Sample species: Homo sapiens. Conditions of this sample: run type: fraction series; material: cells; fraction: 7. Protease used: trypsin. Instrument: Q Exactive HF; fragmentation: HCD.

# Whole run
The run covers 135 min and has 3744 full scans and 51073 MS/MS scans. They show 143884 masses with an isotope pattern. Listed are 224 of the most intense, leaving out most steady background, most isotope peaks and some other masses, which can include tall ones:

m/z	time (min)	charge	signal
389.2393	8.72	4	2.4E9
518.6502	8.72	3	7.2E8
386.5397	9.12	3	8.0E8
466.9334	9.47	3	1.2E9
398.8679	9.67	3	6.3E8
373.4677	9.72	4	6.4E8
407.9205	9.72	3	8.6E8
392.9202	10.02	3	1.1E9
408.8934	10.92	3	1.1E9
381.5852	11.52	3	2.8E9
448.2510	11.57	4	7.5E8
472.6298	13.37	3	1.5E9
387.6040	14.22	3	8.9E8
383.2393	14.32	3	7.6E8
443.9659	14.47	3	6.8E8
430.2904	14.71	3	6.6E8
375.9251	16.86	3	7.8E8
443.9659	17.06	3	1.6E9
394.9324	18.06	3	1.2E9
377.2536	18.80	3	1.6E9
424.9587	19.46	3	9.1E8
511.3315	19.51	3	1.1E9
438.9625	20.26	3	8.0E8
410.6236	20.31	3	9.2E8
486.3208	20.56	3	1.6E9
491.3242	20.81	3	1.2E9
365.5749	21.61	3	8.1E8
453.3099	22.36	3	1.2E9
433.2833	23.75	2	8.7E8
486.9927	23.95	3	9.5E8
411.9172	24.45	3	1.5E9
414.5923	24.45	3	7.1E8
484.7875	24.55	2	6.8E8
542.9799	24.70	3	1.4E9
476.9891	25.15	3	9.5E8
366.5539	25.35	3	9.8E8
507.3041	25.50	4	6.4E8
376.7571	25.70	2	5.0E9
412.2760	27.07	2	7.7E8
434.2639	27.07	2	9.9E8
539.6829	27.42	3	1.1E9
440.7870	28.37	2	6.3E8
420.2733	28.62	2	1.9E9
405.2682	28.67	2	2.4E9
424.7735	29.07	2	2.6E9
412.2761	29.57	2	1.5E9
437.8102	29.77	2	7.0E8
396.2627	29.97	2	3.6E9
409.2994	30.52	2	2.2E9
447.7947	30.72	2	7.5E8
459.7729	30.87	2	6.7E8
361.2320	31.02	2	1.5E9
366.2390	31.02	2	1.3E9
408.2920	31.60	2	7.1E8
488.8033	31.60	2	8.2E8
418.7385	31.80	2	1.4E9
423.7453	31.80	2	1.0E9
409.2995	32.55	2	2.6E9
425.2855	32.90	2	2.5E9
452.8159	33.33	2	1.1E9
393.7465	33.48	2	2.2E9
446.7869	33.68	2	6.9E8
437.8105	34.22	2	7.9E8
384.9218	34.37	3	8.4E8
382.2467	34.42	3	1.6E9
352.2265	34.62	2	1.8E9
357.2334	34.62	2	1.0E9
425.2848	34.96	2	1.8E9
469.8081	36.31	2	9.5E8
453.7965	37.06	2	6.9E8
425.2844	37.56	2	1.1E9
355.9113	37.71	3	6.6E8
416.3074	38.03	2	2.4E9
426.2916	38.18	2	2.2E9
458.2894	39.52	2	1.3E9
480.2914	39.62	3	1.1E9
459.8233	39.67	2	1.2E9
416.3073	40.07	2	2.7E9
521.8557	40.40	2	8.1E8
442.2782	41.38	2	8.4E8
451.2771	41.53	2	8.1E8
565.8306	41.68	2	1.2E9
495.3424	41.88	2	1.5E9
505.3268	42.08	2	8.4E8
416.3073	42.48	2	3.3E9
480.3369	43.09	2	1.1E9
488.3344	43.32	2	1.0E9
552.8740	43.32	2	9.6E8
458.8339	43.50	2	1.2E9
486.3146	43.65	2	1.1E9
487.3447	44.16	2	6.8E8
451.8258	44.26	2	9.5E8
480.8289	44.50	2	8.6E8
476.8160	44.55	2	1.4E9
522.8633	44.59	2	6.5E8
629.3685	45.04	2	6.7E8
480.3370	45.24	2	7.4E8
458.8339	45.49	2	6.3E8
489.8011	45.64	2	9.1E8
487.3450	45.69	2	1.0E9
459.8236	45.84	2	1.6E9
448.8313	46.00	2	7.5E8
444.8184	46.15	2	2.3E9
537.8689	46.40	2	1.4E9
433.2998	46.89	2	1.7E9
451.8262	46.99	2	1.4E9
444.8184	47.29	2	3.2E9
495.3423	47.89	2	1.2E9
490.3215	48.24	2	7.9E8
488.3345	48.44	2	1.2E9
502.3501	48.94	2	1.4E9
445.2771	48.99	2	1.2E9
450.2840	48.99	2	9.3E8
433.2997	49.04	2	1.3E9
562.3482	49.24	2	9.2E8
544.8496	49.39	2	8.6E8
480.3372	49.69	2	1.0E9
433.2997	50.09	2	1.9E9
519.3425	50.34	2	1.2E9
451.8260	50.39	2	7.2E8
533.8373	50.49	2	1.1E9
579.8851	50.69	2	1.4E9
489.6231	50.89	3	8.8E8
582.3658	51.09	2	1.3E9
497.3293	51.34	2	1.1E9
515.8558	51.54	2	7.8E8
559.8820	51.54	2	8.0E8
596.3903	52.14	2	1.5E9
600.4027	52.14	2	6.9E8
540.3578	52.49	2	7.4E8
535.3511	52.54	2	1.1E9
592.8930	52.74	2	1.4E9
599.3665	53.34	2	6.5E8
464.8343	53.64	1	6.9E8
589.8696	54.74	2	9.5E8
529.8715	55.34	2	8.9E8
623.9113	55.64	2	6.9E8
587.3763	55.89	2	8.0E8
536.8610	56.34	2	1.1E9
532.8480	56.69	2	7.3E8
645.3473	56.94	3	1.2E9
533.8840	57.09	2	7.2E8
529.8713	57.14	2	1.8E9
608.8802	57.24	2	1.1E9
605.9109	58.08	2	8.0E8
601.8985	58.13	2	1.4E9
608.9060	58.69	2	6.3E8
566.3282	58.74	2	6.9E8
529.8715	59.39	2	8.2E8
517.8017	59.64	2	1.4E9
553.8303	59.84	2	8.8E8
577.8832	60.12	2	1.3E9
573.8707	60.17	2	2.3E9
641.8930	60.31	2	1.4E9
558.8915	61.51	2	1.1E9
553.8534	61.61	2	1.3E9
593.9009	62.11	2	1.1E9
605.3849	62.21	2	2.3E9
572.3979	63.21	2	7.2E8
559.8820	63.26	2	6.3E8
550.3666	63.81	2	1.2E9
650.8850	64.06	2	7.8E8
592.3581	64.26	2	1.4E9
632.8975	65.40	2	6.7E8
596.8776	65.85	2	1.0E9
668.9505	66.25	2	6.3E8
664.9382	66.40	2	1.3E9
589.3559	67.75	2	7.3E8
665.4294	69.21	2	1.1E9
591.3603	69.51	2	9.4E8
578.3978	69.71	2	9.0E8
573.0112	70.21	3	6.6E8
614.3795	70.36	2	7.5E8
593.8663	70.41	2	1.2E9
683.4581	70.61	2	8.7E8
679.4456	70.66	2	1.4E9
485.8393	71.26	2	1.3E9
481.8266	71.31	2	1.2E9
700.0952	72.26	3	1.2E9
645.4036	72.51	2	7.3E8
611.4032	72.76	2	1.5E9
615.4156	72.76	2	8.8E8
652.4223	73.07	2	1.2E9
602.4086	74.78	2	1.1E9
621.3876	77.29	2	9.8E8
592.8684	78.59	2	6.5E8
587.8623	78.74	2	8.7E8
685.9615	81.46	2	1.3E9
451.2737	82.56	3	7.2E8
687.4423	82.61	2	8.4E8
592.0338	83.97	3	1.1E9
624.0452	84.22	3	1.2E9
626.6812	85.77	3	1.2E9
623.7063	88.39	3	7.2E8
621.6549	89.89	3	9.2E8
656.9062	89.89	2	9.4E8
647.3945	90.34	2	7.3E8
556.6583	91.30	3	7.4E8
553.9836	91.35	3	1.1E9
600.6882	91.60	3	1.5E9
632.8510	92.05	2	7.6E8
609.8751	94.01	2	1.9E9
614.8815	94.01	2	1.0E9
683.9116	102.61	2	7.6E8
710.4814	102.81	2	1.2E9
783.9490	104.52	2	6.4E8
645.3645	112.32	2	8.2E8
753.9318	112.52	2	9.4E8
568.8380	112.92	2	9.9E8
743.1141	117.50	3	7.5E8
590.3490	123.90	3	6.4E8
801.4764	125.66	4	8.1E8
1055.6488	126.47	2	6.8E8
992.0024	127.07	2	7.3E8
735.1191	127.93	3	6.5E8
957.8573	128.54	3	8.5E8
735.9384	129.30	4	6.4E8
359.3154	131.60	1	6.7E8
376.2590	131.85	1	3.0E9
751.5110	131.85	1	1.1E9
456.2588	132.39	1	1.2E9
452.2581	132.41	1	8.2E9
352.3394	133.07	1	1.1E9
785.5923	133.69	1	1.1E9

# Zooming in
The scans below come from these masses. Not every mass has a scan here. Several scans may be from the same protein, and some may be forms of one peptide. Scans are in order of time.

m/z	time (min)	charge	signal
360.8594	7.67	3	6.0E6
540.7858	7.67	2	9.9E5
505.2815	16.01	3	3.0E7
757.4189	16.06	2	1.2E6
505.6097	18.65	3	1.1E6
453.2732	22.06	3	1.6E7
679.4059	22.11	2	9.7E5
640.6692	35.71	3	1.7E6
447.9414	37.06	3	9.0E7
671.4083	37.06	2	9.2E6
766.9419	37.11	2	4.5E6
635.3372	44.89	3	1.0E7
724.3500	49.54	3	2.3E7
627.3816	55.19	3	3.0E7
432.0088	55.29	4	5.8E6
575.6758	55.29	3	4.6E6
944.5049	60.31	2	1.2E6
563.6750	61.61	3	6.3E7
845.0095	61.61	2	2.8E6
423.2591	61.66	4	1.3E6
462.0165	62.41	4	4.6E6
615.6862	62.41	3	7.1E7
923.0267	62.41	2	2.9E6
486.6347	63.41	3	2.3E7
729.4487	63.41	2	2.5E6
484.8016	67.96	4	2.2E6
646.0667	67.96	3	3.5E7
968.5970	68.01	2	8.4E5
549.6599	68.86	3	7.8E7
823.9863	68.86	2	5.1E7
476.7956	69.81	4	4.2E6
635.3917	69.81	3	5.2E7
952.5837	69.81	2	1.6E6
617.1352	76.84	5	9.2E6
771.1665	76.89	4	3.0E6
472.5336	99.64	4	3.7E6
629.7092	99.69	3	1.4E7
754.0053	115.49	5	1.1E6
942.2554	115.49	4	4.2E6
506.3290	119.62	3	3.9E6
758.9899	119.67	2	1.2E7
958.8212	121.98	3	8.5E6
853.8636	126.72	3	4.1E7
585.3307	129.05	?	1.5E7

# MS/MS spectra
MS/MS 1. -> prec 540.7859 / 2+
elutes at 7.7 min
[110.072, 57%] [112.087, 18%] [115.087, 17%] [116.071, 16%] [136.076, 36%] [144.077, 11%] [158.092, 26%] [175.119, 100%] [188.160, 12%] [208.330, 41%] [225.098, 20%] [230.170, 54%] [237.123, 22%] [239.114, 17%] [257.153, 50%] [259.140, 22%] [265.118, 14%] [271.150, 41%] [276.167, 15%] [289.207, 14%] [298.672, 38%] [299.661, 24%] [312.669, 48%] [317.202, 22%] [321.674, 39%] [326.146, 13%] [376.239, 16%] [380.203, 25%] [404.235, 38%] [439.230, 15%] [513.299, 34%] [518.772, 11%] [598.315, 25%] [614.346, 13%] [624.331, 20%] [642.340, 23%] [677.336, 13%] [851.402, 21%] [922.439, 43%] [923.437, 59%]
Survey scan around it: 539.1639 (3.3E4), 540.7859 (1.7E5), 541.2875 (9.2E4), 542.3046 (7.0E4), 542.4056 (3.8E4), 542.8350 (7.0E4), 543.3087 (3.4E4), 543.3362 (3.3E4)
Ion assignments: 175.119: y1+; 276.167: y2+; 439.230: y3+; 677.336: y5+; 317.202: b1+; 404.235: b2+; 642.340: b4+; 321.674: b4++; 158.092: y1-NH3+; 259.140: y2-NH3+; 624.331: b4-H2O+; 312.669: b4-H2O++; 289.207: a1+; 376.239: a2+; 513.299: a3+; 614.346: a4+; 225.098: int. SH; 237.123: int. TY-CO; 239.114: int. HT; 265.118: int. TY; 326.146: int. SHT; 110.072: imm(H); 112.087: imm(R-NH3); 136.076: imm(Y); 230.170: intact tag
Candidate: [TMT6plex]-SSHTYTR
Conf.: 98%

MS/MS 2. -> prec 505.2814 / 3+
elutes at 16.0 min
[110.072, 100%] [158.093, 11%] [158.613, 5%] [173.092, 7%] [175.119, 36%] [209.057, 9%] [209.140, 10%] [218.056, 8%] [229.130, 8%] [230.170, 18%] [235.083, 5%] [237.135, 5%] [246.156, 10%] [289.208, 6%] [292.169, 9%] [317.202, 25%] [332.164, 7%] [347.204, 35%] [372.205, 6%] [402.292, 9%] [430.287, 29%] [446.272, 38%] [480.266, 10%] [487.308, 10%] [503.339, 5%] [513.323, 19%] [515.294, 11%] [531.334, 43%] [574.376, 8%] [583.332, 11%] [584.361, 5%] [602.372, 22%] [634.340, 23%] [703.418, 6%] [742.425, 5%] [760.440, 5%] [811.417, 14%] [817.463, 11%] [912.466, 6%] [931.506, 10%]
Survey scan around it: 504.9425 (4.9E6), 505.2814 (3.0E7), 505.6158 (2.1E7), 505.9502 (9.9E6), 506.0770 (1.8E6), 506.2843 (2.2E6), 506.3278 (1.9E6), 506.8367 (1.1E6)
Ion assignments: 175.119: y1+; 246.156: y2+; 347.204: y3+; 446.272: y4+; 583.332: y5+; 292.169: y5++; 811.417: y8+; 912.466: y9+; 317.202: b1+; 430.287: b2+; 531.334: b3+; 602.372: b4+; 703.418: b5+; 760.440: b6+; 817.463: b7+; 931.506: b8+; 158.093: y1-NH3+; 229.130: y2-NH3+; 513.323: b3-H2O+; 584.361: b4-H2O+; 742.425: b6-H2O+; 289.208: a1+; 402.292: a2+; 503.339: a3+; 574.376: a4+; 173.092: int. TA; 209.140: int. HV-CO; 237.135: int. HV; 110.072: imm(H); 230.170: intact tag
Candidate: [TMT6plex]-SLTATGGNHVTAR
Conf.: 99%

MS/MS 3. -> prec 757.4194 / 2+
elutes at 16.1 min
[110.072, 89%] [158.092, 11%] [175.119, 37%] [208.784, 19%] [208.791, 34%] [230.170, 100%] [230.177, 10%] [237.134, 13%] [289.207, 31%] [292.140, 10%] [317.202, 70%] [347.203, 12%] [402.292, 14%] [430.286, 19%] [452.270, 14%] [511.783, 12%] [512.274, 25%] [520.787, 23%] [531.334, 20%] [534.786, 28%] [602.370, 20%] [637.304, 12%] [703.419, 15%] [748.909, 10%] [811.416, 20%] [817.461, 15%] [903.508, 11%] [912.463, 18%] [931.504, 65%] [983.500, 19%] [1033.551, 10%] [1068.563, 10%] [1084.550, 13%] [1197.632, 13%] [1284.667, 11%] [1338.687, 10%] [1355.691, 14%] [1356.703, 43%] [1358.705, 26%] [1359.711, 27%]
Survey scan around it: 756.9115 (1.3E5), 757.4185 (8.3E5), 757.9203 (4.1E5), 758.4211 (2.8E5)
The same neutral mass as scan 2, in a different charge state and at about the same time. The peaks in common include scan 2's b4+, b5+, b7+, b8+, y1+, y3+, y8+ and y9+.
Ion assignments: 175.119: y1+; 347.203: y3+; 811.416: y8+; 912.463: y9+; 983.500: y10+; 1084.550: y11+; 1197.632: y12+; 317.202: b1+; 430.286: b2+; 531.334: b3+; 602.370: b4+; 703.419: b5+; 817.461: b7+; 931.504: b8+; 1068.563: b9+; 534.786: b9++; 158.092: y1-NH3+; 289.207: a1+; 402.292: a2+; 903.508: a8+; 748.909: precursor-NH3++; 237.134: int. HV; 110.072: imm(H); 230.170: intact tag
Candidate: [TMT6plex]-SLTATGGNHVTAR
Conf.: 99%

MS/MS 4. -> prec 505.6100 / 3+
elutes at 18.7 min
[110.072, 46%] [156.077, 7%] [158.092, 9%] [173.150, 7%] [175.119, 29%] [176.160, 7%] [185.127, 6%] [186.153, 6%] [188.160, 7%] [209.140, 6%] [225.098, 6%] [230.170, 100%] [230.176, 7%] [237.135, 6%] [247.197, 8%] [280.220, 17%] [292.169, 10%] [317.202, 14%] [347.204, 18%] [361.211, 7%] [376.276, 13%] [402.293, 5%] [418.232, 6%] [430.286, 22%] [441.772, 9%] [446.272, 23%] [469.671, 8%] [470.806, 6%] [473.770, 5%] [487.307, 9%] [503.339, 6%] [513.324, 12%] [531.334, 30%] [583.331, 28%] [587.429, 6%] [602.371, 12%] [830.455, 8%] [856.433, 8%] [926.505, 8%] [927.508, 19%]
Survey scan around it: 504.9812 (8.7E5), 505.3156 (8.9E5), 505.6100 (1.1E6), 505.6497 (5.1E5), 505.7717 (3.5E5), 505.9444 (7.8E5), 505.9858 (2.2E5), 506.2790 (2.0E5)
Against scan 3, this peptide measures about 0.98 Da heavier. Recurring here: that scan's b1+, b2+, b3+, b4+, y1+ and y3+.
Ion assignments: 175.119: y1+; 347.204: y3+; 446.272: y4+; 583.331: y5+; 292.169: y5++; 317.202: b1+; 430.286: b2+; 531.334: b3+; 602.371: b4+; 158.092: y1-NH3+; 513.324: b3-H2O+; 402.293: a2+; 503.339: a3+; 209.140: int. HV-CO; 237.135: int. HV; 110.072: imm(H); 230.170: intact tag
Candidate: [TMT6plex]-SLTATGGN[Deamidated]HVTAR
Conf.: 95%

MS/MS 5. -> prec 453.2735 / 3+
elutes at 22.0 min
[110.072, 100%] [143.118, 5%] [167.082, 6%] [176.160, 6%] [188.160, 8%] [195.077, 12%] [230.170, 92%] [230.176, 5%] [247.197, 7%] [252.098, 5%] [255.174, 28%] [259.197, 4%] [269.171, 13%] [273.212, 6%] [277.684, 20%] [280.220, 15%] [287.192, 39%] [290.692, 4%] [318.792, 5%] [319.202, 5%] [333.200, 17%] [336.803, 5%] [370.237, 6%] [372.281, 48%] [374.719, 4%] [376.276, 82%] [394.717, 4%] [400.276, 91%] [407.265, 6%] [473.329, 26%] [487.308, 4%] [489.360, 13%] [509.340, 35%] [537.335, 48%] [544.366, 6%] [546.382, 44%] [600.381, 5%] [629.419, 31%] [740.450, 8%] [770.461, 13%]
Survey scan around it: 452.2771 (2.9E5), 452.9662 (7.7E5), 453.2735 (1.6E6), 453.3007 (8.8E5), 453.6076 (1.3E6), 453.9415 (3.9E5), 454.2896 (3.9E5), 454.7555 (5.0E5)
Ion assignments: 376.276: y1+; 489.360: y2+; 546.382: y3+; 287.192: b1+; 400.276: b2+; 537.335: b3+; 269.171: b3++; 333.200: b4++; 629.419: y4-CH4SO+; 259.197: a1+; 372.281: a2+; 509.340: a3+; 110.072: imm(H); 230.170: intact tag
Candidate: [TMT6plex]-GLHQM[Oxidation]GIK[TMT6plex]
Conf.: 99%

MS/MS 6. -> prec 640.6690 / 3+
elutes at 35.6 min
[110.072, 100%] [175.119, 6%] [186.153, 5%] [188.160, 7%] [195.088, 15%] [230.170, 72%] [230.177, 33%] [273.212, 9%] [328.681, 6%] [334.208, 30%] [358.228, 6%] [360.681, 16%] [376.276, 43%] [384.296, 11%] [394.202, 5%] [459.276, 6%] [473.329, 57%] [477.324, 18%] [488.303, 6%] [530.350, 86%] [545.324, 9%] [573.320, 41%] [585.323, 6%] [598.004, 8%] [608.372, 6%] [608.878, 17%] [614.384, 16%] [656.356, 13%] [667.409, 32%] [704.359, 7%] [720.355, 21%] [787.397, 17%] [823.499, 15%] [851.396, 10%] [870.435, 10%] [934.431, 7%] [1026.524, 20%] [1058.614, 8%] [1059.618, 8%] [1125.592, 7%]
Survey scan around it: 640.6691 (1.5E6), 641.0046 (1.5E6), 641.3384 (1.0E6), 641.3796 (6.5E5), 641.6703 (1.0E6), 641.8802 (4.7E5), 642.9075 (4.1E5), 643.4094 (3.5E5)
Ion assignments: 376.276: y1+; 473.329: y2+; 530.350: y3+; 667.409: y4+; 334.208: y4++; 823.499: y6+; 358.228: b2+; 459.276: b3+; 573.320: b4+; 720.355: b5+; 851.396: b6+; 656.356: b5-CH4SO+; 787.397: b6-CH4SO+; 934.431: b7-CH4SO+; 273.212: a1+; 545.324: a4+; 195.088: int. HG; 110.072: imm(H); 230.170: intact tag
Candidate: [TMT6plex]-AGTNM[Oxidation]MM[Oxidation]VGVHGPK[TMT6plex]
Conf.: 90%
Next best: [TMT6plex]-AGTNMM[Oxidation]M[Oxidation]VGVHGPK[TMT6plex] [5%]
Too few site-determining ions to place the modification firmly.

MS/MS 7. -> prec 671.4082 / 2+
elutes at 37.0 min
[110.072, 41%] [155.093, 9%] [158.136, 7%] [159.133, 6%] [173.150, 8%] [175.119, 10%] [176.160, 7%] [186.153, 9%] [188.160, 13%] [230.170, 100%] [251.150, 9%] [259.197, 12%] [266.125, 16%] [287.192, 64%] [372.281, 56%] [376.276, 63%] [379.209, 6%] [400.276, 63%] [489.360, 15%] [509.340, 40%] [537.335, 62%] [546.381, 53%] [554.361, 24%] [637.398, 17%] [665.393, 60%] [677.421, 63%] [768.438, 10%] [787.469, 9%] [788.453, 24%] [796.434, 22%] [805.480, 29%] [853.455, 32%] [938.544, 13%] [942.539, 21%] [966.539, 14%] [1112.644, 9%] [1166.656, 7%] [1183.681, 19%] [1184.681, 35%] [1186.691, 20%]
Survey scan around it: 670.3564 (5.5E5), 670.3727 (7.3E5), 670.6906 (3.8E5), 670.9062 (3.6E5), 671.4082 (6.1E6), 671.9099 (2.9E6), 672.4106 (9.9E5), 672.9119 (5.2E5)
Against scan 5, this peptide measures about 16.00 Da lighter. The peaks in common include scan 5's b1+, b2+, b3+, y1+, y2+ and y3+.
Ion assignments: 376.276: y1+; 489.360: y2+; 546.381: y3+; 677.421: y4+; 805.480: y5+; 942.539: y6+; 287.192: b1+; 400.276: b2+; 537.335: b3+; 665.393: b4+; 796.434: b5+; 853.455: b6+; 966.539: b7+; 788.453: y5-NH3+; 259.197: a1+; 372.281: a2+; 509.340: a3+; 637.398: a4+; 768.438: a5+; 938.544: a7+; 251.150: int. LH; 266.125: int. HQ; 379.209: int. LHQ; 110.072: imm(H); 230.170: intact tag
Candidate: [TMT6plex]-GLHQMGIK[TMT6plex]
Conf.: 99%

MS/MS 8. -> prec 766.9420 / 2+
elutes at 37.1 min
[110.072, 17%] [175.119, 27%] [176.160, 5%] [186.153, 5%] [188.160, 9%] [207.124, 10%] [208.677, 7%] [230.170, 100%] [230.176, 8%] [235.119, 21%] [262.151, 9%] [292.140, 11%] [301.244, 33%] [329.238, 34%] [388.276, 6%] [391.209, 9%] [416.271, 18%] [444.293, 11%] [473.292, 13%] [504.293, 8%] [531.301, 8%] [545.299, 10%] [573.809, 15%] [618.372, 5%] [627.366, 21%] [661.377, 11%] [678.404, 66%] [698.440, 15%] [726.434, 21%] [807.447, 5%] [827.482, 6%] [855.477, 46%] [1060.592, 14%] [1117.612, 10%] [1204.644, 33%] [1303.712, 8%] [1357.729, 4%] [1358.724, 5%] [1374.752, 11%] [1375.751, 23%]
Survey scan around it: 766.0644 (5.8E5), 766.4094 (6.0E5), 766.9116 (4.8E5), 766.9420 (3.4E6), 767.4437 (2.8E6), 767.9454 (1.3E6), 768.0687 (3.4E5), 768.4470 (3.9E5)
Ion assignments: 175.119: y1+; 444.293: y4+; 678.404: y6+; 807.447: y7+; 1060.592: y10+; 1117.612: y11+; 1204.644: y12+; 329.238: b1+; 416.271: b2+; 473.292: b3+; 627.366: b5+; 726.434: b6+; 855.477: b7+; 545.299: b9++; 573.809: b10++; 661.377: y6-NH3+; 301.244: a1+; 388.276: a2+; 698.440: a6+; 827.482: a7+; 207.124: int. PH-CO; 235.119: int. PH; 292.140: int. PHG; 391.209: int. PHGV; 504.293: int. PHGVL; 110.072: imm(H); 230.170: intact tag
Candidate: [TMT6plex]-VSGPGVEPHGVLR
Conf.: 99%

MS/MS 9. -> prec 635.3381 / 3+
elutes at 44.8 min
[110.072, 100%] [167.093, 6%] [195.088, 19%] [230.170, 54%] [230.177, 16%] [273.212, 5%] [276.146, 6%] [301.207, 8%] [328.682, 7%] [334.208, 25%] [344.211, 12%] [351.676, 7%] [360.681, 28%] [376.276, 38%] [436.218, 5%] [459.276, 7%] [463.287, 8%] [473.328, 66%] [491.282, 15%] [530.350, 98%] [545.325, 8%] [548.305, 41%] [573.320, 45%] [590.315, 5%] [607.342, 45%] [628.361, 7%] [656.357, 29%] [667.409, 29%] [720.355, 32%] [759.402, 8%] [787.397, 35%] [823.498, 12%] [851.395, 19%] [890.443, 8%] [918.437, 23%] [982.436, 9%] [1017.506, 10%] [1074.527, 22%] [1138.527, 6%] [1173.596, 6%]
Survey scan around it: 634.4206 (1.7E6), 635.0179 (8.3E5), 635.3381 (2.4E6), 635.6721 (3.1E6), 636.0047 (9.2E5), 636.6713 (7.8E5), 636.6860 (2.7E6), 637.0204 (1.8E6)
Relative to scan 6, the neutral mass is about 15.99 Da lighter. Recurring here: that scan's b5+, b6+, y1+, y2+, y3+, y4+, y4++ and y6+.
Ion assignments: 376.276: y1+; 473.328: y2+; 530.350: y3+; 667.409: y4+; 334.208: y4++; 823.498: y6+; 301.207: b1+; 459.276: b3+; 573.320: b4+; 720.355: b5+; 851.395: b6+; 982.436: b7+; 1138.527: b9+; 656.357: b5-CH4SO+; 787.397: b6-CH4SO+; 918.437: b7-CH4SO+; 1017.506: b8-CH4SO+; 1074.527: b9-CH4SO+; 1173.596: b10-CH4SO+; 273.212: a1+; 545.325: a4+; 167.093: int. HG-CO; 195.088: int. HG; 110.072: imm(H); 230.170: intact tag
Candidate: [TMT6plex]-AGTNM[Oxidation]MMVGVHGPK[TMT6plex]
Conf.: 99%

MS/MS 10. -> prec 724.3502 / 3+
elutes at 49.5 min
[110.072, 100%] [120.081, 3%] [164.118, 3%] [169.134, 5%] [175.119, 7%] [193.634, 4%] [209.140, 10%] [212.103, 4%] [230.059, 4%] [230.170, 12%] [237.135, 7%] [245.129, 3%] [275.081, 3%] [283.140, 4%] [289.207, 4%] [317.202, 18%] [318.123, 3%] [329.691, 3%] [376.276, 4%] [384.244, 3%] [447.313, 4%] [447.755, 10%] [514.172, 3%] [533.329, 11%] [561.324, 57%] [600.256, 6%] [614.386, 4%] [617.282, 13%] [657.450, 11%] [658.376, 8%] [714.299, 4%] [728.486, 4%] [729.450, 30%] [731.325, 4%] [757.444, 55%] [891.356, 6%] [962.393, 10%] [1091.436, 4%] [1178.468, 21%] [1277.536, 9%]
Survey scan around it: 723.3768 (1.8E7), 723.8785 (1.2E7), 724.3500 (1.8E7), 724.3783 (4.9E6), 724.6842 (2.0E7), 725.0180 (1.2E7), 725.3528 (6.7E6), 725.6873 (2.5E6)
Ion assignments: 175.119: y1+; 617.282: y5+; 731.325: y6+; 891.356: y7+; 962.393: y8+; 1091.436: y9+; 1178.468: y10+; 1277.536: y11+; 317.202: b1+; 561.324: b3+; 658.376: b4+; 757.444: b5+; 447.755: b6++; 318.123: y2-NH3+; 600.256: y5-NH3+; 714.299: y6-NH3+; 289.207: a1+; 533.329: a3+; 729.450: a5+; 209.140: int. VH-CO; 212.103: int. NP; 237.135: int. VH; 245.129: int. PF; 275.081: int. C[Carbamidomethyl]N; 283.140: int. PNA; 110.072: imm(H); 120.081: imm(F); 230.170: intact tag
Candidate: [TMT6plex]-SPFPVHVSEAC[Carbamidomethyl]NPNAC[Carbamidomethyl]R
Conf.: 99%

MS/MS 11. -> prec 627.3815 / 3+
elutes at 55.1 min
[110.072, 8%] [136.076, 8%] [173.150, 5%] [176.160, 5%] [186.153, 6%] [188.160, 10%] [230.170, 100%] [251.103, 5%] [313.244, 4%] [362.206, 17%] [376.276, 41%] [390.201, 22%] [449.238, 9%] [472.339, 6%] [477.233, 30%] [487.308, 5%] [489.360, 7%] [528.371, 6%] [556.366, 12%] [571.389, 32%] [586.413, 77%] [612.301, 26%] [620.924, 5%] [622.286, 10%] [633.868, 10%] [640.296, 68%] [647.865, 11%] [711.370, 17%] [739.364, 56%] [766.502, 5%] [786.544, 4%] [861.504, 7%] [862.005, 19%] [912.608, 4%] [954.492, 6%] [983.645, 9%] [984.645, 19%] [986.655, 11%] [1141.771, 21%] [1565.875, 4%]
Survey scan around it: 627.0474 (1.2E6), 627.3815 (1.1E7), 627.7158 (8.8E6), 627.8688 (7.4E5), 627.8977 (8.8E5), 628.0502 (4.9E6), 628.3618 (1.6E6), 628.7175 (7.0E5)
Ion assignments: 376.276: y1+; 489.360: y2+; 586.413: y3+; 472.339: y4++; 1141.771: y6+; 571.389: y6++; 620.924: y7++; 390.201: b1+; 477.233: b2+; 640.296: b3+; 739.364: b4+; 647.865: b7++; 622.286: b3-H2O+; 362.206: a1+; 449.238: a2+; 612.301: a3+; 711.370: a4+; 251.103: int. SY; 556.366: int. PTK[TMT6plex]; 766.502: int. PTK[TMT6plex]PI; 136.076: imm(Y); 230.170: intact tag
Candidate: [TMT6plex]-C[Carbamidomethyl]SYVPTK[TMT6plex]PIK[TMT6plex]
Conf.: 99%

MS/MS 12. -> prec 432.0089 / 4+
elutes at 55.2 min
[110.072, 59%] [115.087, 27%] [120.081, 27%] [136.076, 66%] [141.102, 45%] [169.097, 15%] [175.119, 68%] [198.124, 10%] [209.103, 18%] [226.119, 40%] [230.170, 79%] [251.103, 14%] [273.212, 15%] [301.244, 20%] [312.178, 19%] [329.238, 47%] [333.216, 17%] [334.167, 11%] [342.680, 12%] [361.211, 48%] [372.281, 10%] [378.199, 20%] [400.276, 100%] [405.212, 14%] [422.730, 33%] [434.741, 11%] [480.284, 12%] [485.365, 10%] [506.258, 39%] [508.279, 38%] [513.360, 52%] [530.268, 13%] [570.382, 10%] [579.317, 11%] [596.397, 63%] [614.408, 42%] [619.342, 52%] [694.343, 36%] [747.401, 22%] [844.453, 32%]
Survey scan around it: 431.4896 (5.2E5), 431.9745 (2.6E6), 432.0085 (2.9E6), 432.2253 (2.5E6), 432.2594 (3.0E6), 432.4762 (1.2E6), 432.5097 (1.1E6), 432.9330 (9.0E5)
Ion assignments: 175.119: y1+; 312.178: y2+; 506.258: y4+; 619.342: y5+; 747.401: y6+; 844.453: y7+; 422.730: y7++; 329.238: b1+; 400.276: b2+; 513.360: b3+; 614.408: b4+; 596.397: b4-H2O+; 301.244: a1+; 372.281: a2+; 485.365: a3+; 141.102: int. PA-CO; 169.097: int. PA; 198.124: int. PQ-CO; 226.119: int. PQ; 110.072: imm(H); 230.170: intact tag
Candidate: [TMT6plex]-VAITVPAPQLGHHR
Conf.: 99%

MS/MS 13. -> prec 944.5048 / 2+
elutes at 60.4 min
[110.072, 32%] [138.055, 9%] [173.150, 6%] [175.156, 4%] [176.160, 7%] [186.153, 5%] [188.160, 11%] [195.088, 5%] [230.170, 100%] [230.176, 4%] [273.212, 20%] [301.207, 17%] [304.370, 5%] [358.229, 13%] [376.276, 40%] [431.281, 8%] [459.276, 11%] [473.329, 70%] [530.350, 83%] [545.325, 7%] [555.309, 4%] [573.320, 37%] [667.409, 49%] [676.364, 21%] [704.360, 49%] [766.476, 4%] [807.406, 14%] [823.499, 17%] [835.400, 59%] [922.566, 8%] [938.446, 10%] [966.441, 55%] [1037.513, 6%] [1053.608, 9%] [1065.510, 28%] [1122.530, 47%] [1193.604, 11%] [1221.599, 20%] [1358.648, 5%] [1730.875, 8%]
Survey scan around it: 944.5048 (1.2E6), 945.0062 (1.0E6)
Compared with scan 9, this peptide measures about 16.00 Da lighter. Shared peaks include scan 9's b1+, b3+, b4+, y1+, y2+, y3+, y4+ and y6+. Shifted by that mass: scan 9's b5+ to 704.360, b6+ to 835.400, b7+ to 966.441, b9+ to 1122.530.
Ion assignments: 376.276: y1+; 473.329: y2+; 530.350: y3+; 667.409: y4+; 766.476: y5+; 823.499: y6+; 922.566: y7+; 1053.608: y8+; 301.207: b1+; 358.229: b2+; 459.276: b3+; 573.320: b4+; 704.360: b5+; 835.400: b6+; 966.441: b7+; 1065.510: b8+; 1122.530: b9+; 1221.599: b10+; 1358.648: b11+; 555.309: b4-H2O+; 273.212: a1+; 431.281: a3+; 545.325: a4+; 676.364: a5+; 807.406: a6+; 938.446: a7+; 1037.513: a8+; 1193.604: a10+; 195.088: int. HG; 110.072: imm(H); 230.170: intact tag
Candidate: [TMT6plex]-AGTNMMMVGVHGPK[TMT6plex]
Conf.: 99%

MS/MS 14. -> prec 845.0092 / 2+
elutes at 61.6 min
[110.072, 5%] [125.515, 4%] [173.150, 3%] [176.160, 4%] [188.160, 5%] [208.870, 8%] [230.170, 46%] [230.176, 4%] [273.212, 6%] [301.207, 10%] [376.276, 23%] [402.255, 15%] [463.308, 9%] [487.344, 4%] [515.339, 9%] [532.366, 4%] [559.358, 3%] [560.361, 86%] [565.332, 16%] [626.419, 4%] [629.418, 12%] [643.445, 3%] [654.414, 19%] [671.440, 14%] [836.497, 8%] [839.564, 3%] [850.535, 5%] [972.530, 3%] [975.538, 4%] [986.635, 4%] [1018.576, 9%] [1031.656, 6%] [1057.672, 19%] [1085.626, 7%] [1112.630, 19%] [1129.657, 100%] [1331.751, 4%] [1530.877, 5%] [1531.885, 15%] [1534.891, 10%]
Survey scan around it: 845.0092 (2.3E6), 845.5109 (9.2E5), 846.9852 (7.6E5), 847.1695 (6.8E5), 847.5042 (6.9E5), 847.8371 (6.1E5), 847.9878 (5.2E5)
Ion assignments: 376.276: y1+; 463.308: y2+; 560.361: y3+; 1018.576: y7+; 301.207: b1+; 402.255: b2+; 515.339: b3+; 671.440: b4+; 1129.657: b8+; 565.332: b8++; 654.414: b4-NH3+; 850.535: b6-NH3+; 1112.630: b8-NH3+; 273.212: a1+; 487.344: a3+; 643.445: a4+; 836.497: precursor-NH3++; 230.170: intact tag
Candidate: [TMT6plex]-ATIRPVFDPSK[TMT6plex]
Conf.: 99%

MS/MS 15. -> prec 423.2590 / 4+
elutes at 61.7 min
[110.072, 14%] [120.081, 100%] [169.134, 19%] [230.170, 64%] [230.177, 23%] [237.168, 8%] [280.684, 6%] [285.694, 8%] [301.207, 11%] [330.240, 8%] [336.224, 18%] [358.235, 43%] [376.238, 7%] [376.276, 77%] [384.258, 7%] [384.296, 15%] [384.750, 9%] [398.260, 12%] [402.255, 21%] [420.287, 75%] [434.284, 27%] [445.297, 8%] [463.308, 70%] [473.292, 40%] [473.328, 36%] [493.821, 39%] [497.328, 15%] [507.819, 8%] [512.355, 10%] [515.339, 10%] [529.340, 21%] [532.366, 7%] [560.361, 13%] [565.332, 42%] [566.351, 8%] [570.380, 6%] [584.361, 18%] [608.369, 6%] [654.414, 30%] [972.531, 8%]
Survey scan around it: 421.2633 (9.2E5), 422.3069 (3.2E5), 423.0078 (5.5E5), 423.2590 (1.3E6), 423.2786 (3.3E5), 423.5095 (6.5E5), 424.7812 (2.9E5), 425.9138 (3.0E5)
Ion assignments: 376.276: y1+; 463.308: y2+; 560.361: y3+; 280.684: y3++; 301.207: b1+; 402.255: b2+; 515.339: b3+; 336.224: b4++; 384.750: b5++; 434.284: b6++; 507.819: b7++; 565.332: b8++; 445.297: y2-H2O+; 497.328: b3-H2O+; 654.414: b4-NH3+; 376.238: b5-NH3++; 120.081: imm(F); 230.170: intact tag
Candidate: [TMT6plex]-ATIRPVFDPSK[TMT6plex] selected as M+1
Conf.: 99%

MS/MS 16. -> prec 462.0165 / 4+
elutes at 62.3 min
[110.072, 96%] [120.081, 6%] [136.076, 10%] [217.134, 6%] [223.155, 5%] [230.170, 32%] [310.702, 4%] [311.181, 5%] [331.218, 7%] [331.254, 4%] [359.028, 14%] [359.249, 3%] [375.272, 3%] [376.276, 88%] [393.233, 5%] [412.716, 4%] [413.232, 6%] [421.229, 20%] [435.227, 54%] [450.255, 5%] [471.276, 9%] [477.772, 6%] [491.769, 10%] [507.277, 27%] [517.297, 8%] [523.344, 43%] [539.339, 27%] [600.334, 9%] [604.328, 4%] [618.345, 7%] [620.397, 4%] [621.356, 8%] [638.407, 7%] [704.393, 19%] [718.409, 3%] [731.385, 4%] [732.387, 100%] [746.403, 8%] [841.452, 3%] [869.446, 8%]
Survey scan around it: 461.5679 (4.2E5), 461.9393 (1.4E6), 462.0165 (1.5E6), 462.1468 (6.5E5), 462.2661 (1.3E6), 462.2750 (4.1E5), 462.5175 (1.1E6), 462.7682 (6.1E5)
Ion assignments: 376.276: y1+; 523.344: y2+; 620.397: y3+; 310.702: y3++; 393.233: b1+; 450.255: b2+; 507.277: b3+; 604.328: b4+; 732.387: b5+; 869.446: b6+; 435.227: b6++; 491.769: b7++; 359.249: y1-NH3+; 704.393: a5+; 841.452: a6+; 110.072: imm(H); 120.081: imm(F); 136.076: imm(Y); 230.170: intact tag
Candidate: [TMT6plex]-YGGPQHIVGSPFK[TMT6plex]
Conf.: 99%

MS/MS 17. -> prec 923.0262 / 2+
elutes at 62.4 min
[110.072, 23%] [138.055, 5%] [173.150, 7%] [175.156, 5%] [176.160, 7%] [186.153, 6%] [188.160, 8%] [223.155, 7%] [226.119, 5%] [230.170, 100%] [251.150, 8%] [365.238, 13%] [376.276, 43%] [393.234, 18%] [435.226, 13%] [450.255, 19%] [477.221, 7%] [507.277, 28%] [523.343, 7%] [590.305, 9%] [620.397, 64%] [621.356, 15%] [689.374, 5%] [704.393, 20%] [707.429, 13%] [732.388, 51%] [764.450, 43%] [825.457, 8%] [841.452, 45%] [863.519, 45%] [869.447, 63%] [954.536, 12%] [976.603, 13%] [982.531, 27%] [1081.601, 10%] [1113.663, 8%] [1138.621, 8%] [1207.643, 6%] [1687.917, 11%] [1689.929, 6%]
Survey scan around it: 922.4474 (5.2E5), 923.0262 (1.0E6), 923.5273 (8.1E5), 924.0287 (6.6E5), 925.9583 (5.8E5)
The same neutral mass as scan 16, in a different charge state and at about the same time. Shared peaks include that scan's b2+, b3+, b5+, b6+, b6++, y1+, y2+ and y3+.
Ion assignments: 376.276: y1+; 523.343: y2+; 620.397: y3+; 707.429: y4+; 764.450: y5+; 863.519: y6+; 976.603: y7+; 1113.663: y8+; 393.234: b1+; 450.255: b2+; 507.277: b3+; 732.388: b5+; 869.447: b6+; 435.226: b6++; 982.531: b7+; 1081.601: b8+; 1138.621: b9+; 1207.643: b10-H2O+; 365.238: a1+; 704.393: a5+; 841.452: a6+; 954.536: a7+; 223.155: int. HI-CO; 226.119: int. PQ; 251.150: int. HI; 110.072: imm(H); 230.170: intact tag
Candidate: [TMT6plex]-YGGPQHIVGSPFK[TMT6plex]
Conf.: 99%

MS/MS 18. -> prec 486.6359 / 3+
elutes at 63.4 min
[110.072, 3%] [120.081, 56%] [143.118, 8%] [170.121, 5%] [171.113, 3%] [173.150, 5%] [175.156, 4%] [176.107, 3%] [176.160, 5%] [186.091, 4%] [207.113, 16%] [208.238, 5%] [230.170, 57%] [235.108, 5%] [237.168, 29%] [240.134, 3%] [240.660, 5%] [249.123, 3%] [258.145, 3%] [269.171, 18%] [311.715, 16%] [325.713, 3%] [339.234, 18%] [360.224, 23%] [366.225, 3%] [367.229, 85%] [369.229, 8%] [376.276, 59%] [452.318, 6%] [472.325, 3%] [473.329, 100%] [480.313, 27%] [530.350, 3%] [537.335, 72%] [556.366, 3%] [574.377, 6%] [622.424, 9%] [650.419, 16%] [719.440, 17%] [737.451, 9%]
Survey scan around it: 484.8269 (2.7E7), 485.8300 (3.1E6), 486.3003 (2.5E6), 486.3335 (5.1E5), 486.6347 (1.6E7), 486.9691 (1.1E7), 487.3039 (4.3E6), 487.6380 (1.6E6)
Ion assignments: 376.276: y1+; 473.329: y2+; 237.168: y2++; 574.377: y3+; 367.229: b1+; 480.313: b2+; 240.660: b2++; 537.335: b3+; 269.171: b3++; 650.419: b4+; 325.713: b4++; 737.451: b5+; 369.229: b5++; 556.366: y3-H2O+; 719.440: b5-H2O+; 360.224: b5-H2O++; 339.234: a1+; 452.318: a2+; 622.424: a4+; 143.118: int. IG-CO; 171.113: int. IG; 207.113: int. SF-CO; 235.108: int. SF; 240.134: int. GIS-H2O; 249.123: int. FT; 258.145: int. GIS; 110.072: imm(H); 120.081: imm(F); 230.170: intact tag
Candidate: [TMT6plex]-HIGISFTPK[TMT6plex]
Conf.: 99%

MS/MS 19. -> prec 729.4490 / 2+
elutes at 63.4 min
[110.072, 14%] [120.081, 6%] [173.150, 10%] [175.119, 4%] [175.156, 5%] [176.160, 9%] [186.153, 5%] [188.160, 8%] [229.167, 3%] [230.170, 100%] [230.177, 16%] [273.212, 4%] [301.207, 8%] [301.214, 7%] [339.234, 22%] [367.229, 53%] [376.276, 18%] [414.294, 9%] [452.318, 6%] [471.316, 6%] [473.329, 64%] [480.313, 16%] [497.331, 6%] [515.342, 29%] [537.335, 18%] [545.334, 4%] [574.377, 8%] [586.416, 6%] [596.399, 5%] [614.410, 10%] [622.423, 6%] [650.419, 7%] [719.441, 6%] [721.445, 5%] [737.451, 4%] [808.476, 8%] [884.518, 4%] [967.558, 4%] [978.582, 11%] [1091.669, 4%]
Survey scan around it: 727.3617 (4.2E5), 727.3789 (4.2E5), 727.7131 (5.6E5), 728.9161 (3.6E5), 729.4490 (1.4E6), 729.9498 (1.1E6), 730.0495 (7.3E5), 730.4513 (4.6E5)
Same neutral mass as scan 18, at another charge and at about the same time. Recurring here: scan 18's b1+, b2+, b3+, b4+, b5+, y1+, y2+ and y3+.
Ion assignments: 376.276: y1+; 473.329: y2+; 574.377: y3+; 721.445: y4+; 808.476: y5+; 978.582: y7+; 1091.669: y8+; 367.229: b1+; 480.313: b2+; 537.335: b3+; 650.419: b4+; 737.451: b5+; 884.518: b6+; 719.441: b5-H2O+; 967.558: b7-H2O+; 339.234: a1+; 452.318: a2+; 622.423: a4+; 110.072: imm(H); 120.081: imm(F); 230.170: intact tag
Candidate: [TMT6plex]-HIGISFTPK[TMT6plex]
Conf.: 99%

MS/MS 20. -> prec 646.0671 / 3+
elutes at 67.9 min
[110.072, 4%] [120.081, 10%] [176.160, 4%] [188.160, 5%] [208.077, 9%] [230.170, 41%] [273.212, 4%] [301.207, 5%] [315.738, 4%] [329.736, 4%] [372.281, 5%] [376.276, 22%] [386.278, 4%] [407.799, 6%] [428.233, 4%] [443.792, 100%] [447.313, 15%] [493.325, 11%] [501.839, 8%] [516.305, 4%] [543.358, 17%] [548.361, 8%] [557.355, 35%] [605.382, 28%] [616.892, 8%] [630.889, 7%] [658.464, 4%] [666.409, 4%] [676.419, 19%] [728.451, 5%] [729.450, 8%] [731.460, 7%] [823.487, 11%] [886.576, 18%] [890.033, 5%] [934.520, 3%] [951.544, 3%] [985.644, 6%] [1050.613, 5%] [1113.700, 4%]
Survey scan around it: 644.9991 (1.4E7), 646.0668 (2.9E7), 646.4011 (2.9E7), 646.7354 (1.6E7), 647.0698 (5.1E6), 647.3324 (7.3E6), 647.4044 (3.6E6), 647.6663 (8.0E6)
Ion assignments: 376.276: y1+; 447.313: y2+; 548.361: y3+; 605.382: y4+; 676.419: y5+; 823.487: y6+; 951.544: y7+; 1050.613: y8+; 301.207: b1+; 658.464: b2+; 329.736: b2++; 386.278: b3++; 886.576: b4+; 443.792: b4++; 985.644: b5+; 493.325: b5++; 1113.700: b6+; 557.355: b6++; 630.889: b7++; 666.409: b8++; 934.520: y7-NH3+; 273.212: a1+; 120.081: imm(F); 230.170: intact tag
Candidate: [TMT6plex]-AK[TMT6plex]LDVQFAGTAK[TMT6plex]
Conf.: 99%

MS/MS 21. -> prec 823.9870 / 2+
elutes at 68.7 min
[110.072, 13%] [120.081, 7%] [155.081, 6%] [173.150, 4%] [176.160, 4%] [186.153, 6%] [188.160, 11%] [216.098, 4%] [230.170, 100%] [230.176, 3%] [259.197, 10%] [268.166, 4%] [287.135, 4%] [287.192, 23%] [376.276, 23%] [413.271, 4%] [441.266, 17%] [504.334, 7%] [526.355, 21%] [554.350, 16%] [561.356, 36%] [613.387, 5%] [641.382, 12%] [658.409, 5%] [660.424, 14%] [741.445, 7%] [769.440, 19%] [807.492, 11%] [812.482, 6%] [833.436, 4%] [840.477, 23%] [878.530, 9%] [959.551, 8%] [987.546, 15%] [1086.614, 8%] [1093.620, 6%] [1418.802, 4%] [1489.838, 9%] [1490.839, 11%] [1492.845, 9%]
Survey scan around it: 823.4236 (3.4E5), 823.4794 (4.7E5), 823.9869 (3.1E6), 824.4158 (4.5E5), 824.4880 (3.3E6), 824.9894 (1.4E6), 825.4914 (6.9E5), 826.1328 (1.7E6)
Ion assignments: 376.276: y1+; 504.334: y2+; 561.356: y3+; 660.424: y4+; 807.492: y5+; 878.530: y6+; 1093.620: y8+; 287.192: b1+; 441.266: b3+; 554.350: b4+; 641.382: b5+; 769.440: b6+; 840.477: b7+; 987.546: b8+; 1086.614: b9+; 259.197: a1+; 413.271: a3+; 526.355: a4+; 613.387: a5+; 741.445: a6+; 812.482: a7+; 959.551: a8+; 155.081: int. PG; 216.098: int. SQ; 268.166: int. PGL; 287.135: int. SQA; 120.081: imm(F); 230.170: intact tag
Candidate: [TMT6plex]-GPGLSQAFVGQK[TMT6plex]
Conf.: 99%

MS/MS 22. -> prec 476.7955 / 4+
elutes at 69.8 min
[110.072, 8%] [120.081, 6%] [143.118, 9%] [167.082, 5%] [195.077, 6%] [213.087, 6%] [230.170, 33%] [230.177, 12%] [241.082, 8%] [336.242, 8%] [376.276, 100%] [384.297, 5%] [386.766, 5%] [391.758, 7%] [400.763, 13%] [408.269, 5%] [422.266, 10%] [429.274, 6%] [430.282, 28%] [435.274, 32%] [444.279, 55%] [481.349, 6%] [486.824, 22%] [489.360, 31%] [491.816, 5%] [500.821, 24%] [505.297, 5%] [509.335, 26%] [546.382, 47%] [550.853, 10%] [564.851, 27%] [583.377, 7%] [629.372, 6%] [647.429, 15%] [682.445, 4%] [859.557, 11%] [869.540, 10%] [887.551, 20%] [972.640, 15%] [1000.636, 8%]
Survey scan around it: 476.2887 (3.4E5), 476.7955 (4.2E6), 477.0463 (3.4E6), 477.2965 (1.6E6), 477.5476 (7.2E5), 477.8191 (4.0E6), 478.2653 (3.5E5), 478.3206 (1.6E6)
Ion assignments: 376.276: y1+; 489.360: y2+; 546.382: y3+; 647.429: y4+; 400.763: b5++; 887.551: b6+; 444.279: b6++; 1000.636: b7+; 500.821: b7++; 564.851: b8++; 629.372: b9++; 481.349: b2-H2O+; 583.377: b3-NH3+; 682.445: b4-NH3+; 391.758: b5-H2O++; 869.540: b6-H2O+; 435.274: b6-H2O++; 491.816: b7-H2O++; 859.557: a6+; 972.640: a7+; 230.170: intact tag
Candidate: [TMT6plex]-RLTVTSLQETGLK[TMT6plex]
Conf.: 99%

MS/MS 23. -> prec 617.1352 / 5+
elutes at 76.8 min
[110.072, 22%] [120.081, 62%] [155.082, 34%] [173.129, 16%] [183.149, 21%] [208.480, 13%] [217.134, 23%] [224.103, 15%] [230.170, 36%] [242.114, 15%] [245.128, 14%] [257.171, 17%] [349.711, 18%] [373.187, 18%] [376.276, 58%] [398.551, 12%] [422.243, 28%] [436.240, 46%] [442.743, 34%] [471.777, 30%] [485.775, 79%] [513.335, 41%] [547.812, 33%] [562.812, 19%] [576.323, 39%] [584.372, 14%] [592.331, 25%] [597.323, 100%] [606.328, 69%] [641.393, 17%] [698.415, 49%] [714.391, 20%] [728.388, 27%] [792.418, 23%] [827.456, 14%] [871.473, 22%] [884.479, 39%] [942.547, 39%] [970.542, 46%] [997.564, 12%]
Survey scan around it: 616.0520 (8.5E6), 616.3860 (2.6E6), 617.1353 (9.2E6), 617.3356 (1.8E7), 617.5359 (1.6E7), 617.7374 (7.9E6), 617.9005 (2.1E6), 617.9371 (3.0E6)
Ion assignments: 376.276: y1+; 513.335: y2+; 257.171: y2++; 584.372: y3+; 641.393: y4+; 698.415: y5+; 349.711: y5++; 827.456: y6+; 884.479: y7+; 442.743: y7++; 997.564: y8+; 547.812: y9++; 576.323: y10++; 871.473: b5+; 436.240: b5++; 970.542: b6+; 485.775: b6++; 562.812: b8++; 606.328: b9++; 728.388: b11++; 792.418: b12++; 597.323: b9-H2O++; 942.547: a6+; 155.082: int. PG; 217.134: int. PF-CO; 224.103: int. PGS-H2O; 242.114: int. PGS; 245.128: int. PF; 373.187: int. PFQ; 110.072: imm(H); 120.081: imm(F); 230.170: intact tag
Candidate: [TMT6plex]-YRGQHVPGSPFQFTVGPLGEGGAHK[TMT6plex]
Conf.: 99%

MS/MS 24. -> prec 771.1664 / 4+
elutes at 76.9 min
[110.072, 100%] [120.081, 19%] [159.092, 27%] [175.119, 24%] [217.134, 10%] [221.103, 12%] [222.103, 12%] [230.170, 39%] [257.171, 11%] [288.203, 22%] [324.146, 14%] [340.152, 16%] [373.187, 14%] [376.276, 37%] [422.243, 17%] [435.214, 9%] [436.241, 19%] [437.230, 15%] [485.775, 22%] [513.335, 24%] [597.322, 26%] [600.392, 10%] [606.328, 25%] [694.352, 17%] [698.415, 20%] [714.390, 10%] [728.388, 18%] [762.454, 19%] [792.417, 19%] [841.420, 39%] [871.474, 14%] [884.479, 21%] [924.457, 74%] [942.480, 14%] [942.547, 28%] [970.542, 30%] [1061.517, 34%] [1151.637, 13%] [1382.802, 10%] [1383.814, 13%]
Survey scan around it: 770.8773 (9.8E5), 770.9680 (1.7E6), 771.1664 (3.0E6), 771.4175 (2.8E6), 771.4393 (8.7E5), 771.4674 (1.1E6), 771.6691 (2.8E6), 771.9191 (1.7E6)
The same neutral mass as scan 23, at another charge and at about the same time. Recurring here: scan 23's b9++, b11++, b12++, y1+, y2+, y2++, y5+ and y7+.
Ion assignments: 376.276: y1+; 513.335: y2+; 257.171: y2++; 698.415: y5+; 884.479: y7+; 1151.637: y10+; 871.474: b5+; 436.241: b5++; 970.542: b6+; 485.775: b6++; 606.328: b9++; 728.388: b11++; 792.417: b12++; 597.322: b9-H2O++; 942.547: a6+; 373.187: int. PFQ; 110.072: imm(H); 120.081: imm(F); 230.170: intact tag
Candidate: [TMT6plex]-YRGQHVPGSPFQFTVGPLGEGGAHK[TMT6plex]
Conf.: 90%

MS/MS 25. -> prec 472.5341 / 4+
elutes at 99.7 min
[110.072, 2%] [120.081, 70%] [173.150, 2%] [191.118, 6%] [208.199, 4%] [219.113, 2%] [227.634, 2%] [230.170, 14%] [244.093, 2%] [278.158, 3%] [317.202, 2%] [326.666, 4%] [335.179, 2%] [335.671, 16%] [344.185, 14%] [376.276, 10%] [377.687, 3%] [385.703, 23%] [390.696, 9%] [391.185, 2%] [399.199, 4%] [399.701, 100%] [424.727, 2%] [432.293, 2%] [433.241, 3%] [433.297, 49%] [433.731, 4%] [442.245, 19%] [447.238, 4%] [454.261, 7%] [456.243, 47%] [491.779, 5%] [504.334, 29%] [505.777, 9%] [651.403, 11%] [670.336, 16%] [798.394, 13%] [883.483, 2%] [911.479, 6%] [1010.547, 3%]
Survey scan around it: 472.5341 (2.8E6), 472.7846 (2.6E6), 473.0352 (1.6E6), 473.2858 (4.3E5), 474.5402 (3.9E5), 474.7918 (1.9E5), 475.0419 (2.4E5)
Ion assignments: 376.276: y1+; 433.297: y2+; 504.334: y3+; 651.403: y4+; 317.202: b1+; 454.261: b2+; 227.634: b2++; 278.158: b3++; 670.336: b4+; 335.671: b4++; 798.394: b5+; 399.701: b5++; 911.479: b6+; 456.243: b6++; 1010.547: b7+; 505.777: b7++; 326.666: b4-H2O++; 390.696: b5-H2O++; 391.185: b5-NH3++; 447.238: b6-H2O++; 883.483: a6+; 191.118: int. FA-CO; 219.113: int. FA; 244.093: int. DQ; 110.072: imm(H); 120.081: imm(F); 230.170: intact tag
Candidate: [TMT6plex]-SHTDQLVLIFAGK[TMT6plex]
Conf.: 99%

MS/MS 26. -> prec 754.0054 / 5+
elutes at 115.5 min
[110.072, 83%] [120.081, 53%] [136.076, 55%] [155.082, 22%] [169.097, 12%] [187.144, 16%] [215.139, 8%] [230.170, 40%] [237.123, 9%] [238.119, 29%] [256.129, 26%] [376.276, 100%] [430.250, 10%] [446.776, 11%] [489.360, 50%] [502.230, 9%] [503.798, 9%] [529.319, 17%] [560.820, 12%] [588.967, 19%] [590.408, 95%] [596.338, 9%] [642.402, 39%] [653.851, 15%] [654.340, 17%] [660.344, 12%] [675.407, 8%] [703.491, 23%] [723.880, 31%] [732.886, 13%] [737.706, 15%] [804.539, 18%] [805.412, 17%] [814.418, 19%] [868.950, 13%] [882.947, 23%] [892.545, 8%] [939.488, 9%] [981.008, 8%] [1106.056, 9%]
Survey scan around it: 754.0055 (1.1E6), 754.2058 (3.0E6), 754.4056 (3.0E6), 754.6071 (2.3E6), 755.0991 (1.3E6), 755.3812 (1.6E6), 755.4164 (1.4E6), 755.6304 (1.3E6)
Ion assignments: 376.276: y1+; 489.360: y2+; 590.408: y3+; 703.491: y4+; 804.539: y5+; 430.250: b2+; 529.319: b3+; 642.402: b4+; 892.545: b6+; 446.776: b6++; 503.798: b7++; 560.820: b8++; 596.338: b9++; 653.851: b10++; 732.886: b12++; 814.418: b13++; 882.947: b14++; 588.967: b14+++; 939.488: b15++; 660.344: b16+++; 723.880: b12-H2O++; 805.412: b13-H2O++; 981.008: b16-H2O++; 1106.056: b18-H2O++; 155.082: int. PG; 169.097: int. PA; 187.144: int. IT-CO; 215.139: int. IT; 238.119: int. SPA-H2O; 256.129: int. SPA; 110.072: imm(H); 120.081: imm(F); 136.076: imm(Y); 230.170: intact tag
Candidate: [TMT6plex]-AEVLIHNNADGTYHITYSPAFPGTYTITIK[TMT6plex]
Conf.: 99%

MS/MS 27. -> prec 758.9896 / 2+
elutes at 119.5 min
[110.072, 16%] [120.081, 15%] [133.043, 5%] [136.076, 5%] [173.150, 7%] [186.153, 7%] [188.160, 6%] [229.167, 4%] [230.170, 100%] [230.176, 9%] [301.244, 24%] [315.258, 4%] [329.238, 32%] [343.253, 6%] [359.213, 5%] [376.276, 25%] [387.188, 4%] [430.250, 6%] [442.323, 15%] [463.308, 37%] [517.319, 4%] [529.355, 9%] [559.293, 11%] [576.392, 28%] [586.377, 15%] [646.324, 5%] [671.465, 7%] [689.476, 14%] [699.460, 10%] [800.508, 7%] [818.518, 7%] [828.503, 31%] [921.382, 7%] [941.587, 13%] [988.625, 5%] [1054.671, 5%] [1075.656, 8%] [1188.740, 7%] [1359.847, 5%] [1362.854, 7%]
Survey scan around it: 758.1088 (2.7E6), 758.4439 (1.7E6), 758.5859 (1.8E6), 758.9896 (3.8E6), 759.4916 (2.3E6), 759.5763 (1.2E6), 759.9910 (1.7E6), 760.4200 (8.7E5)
Ion assignments: 376.276: y1+; 463.308: y2+; 576.392: y3+; 689.476: y4+; 818.518: y5+; 988.625: y7+; 1075.656: y8+; 1188.740: y9+; 329.238: b1+; 442.323: b2+; 529.355: b3+; 586.377: b4+; 699.460: b5+; 828.503: b6+; 941.587: b7+; 1054.671: b8+; 671.465: y4-H2O+; 800.508: y5-H2O+; 301.244: a1+; 387.188: int. SGLE; 230.170: intact tag
Candidate: [TMT6plex]-VLSGLEILSK[TMT6plex]
Conf.: 99%

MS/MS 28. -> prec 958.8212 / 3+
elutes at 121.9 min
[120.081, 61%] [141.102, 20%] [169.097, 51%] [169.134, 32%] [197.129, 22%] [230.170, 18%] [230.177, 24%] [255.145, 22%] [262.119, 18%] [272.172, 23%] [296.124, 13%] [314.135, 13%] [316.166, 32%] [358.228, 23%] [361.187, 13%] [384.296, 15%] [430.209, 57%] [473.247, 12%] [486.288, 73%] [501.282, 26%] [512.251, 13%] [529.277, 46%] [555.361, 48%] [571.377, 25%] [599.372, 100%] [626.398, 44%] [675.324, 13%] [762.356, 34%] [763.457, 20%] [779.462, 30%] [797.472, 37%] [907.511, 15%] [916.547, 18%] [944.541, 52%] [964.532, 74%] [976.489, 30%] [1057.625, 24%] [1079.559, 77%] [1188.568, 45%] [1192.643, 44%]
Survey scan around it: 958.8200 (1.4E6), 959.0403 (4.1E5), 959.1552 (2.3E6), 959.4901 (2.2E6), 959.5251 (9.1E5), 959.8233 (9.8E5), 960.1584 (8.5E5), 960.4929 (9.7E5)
Ion assignments: 272.172: y2+; 473.247: y4+; 675.324: y6+; 762.356: y7+; 976.489: y9+; 1188.568: y11+; 358.228: b1+; 486.288: b2+; 599.372: b3+; 797.472: b5+; 944.541: b6+; 1057.625: b7+; 255.145: y2-NH3+; 779.462: b5-H2O+; 571.377: a3+; 916.547: a6+; 296.124: int. PDT-H2O; 314.135: int. PDT; 120.081: imm(F); 230.170: intact tag
Candidate: [TMT6plex]-QQLPTFLQQMQNPDTLSAMSNPR
Conf.: 99%

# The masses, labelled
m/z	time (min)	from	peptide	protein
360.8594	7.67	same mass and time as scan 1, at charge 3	[TMT6plex]-SSHTYTR	FLNC
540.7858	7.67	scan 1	[TMT6plex]-SSHTYTR	FLNC
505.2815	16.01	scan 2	[TMT6plex]-SLTATGGNHVTAR	FLNC
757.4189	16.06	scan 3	[TMT6plex]-SLTATGGNHVTAR	FLNC
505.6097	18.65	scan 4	[TMT6plex]-SLTATGGN[Deamidated]HVTAR	FLNC
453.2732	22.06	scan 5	[TMT6plex]-GLHQM[Oxidation]GIK[TMT6plex]	FLNC
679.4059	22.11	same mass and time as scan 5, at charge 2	[TMT6plex]-GLHQM[Oxidation]GIK[TMT6plex]	FLNC
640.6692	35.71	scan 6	[TMT6plex]-AGTNM[Oxidation]MM[Oxidation]VGVHGPK[TMT6plex] (site uncertain)	FLNC
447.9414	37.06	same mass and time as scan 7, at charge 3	[TMT6plex]-GLHQMGIK[TMT6plex]	FLNC
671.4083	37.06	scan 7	[TMT6plex]-GLHQMGIK[TMT6plex]	FLNC
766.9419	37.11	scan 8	[TMT6plex]-VSGPGVEPHGVLR	FLNC
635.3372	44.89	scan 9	[TMT6plex]-AGTNM[Oxidation]MMVGVHGPK[TMT6plex]	FLNC
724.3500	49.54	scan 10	[TMT6plex]-SPFPVHVSEAC[Carbamidomethyl]NPNAC[Carbamidomethyl]R	FLNC
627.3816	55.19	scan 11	[TMT6plex]-C[Carbamidomethyl]SYVPTK[TMT6plex]PIK[TMT6plex]	FLNC
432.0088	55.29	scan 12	[TMT6plex]-VAITVPAPQLGHHR	INPPL1
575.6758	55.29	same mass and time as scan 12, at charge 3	[TMT6plex]-VAITVPAPQLGHHR	INPPL1
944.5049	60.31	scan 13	[TMT6plex]-AGTNMMMVGVHGPK[TMT6plex]	FLNC
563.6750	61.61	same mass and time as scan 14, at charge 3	[TMT6plex]-ATIRPVFDPSK[TMT6plex]	FLNC
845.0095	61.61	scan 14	[TMT6plex]-ATIRPVFDPSK[TMT6plex]	FLNC
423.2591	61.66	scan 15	[TMT6plex]-ATIRPVFDPSK[TMT6plex] selected as M+1	FLNC
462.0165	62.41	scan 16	[TMT6plex]-YGGPQHIVGSPFK[TMT6plex]	FLNC
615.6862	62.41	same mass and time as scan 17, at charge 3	[TMT6plex]-YGGPQHIVGSPFK[TMT6plex]	FLNC
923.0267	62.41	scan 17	[TMT6plex]-YGGPQHIVGSPFK[TMT6plex]	FLNC
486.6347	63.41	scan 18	[TMT6plex]-HIGISFTPK[TMT6plex]	FLNC
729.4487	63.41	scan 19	[TMT6plex]-HIGISFTPK[TMT6plex]	FLNC
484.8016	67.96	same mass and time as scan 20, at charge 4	[TMT6plex]-AK[TMT6plex]LDVQFAGTAK[TMT6plex]	FLNC
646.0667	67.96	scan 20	[TMT6plex]-AK[TMT6plex]LDVQFAGTAK[TMT6plex]	FLNC
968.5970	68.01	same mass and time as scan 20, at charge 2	[TMT6plex]-AK[TMT6plex]LDVQFAGTAK[TMT6plex]	FLNC
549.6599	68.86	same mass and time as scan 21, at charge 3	[TMT6plex]-GPGLSQAFVGQK[TMT6plex]	FLNC
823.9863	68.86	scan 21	[TMT6plex]-GPGLSQAFVGQK[TMT6plex]	FLNC
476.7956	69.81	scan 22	[TMT6plex]-RLTVTSLQETGLK[TMT6plex]	FLNC
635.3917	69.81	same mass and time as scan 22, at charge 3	[TMT6plex]-RLTVTSLQETGLK[TMT6plex]	FLNC
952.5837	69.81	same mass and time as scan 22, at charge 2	[TMT6plex]-RLTVTSLQETGLK[TMT6plex]	FLNC
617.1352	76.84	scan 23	[TMT6plex]-YRGQHVPGSPFQFTVGPLGEGGAHK[TMT6plex]	FLNC
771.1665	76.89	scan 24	[TMT6plex]-YRGQHVPGSPFQFTVGPLGEGGAHK[TMT6plex]	FLNC
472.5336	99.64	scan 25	[TMT6plex]-SHTDQLVLIFAGK[TMT6plex]	UBQLN1
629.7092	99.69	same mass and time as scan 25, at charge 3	[TMT6plex]-SHTDQLVLIFAGK[TMT6plex]	UBQLN1
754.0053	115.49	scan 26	[TMT6plex]-AEVLIHNNADGTYHITYSPAFPGTYTITIK[TMT6plex]	FLNC
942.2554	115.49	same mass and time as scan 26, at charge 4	[TMT6plex]-AEVLIHNNADGTYHITYSPAFPGTYTITIK[TMT6plex]	FLNC
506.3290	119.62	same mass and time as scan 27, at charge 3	[TMT6plex]-VLSGLEILSK[TMT6plex]	INPPL1
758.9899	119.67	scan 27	[TMT6plex]-VLSGLEILSK[TMT6plex]	INPPL1
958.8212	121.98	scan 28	[TMT6plex]-QQLPTFLQQMQNPDTLSAMSNPR	UBQLN1
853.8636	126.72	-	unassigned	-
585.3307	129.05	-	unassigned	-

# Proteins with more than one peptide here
- Scans 1, 2, 3, 4, 5, 6, 7, 8, 9, 10, 11, 13, 14, 15, 16, 17, 18, 19, 20, 21, 22, 23, 24 and 26: 15 peptides of Filamin-C (FLNC, Q14315). These scans cover residues 462-478, 728-737, 900-911, 1147-1157, 1200-1229, 1255-1267, 1279-1291, 1832-1839, 2000-2008, 2181-2187, 2292-2316, 2410-2422, 2577-2589, 2642-2653 and 2663-2676 of its 2725 residues.
- Scans 12 and 27: 2 peptides of Phosphatidylinositol 3,4,5-trisphosphate 5-phosphatase 2 (INPPL1, O15357). These scans cover residues 225-234 and 1017-1030 of its 1258 residues.
- Scans 25 and 28: 2 peptides of Ubiquilin-1 (UBQLN1, Q9UMX0). These scans cover residues 71-83 and 436-458 of its 589 residues.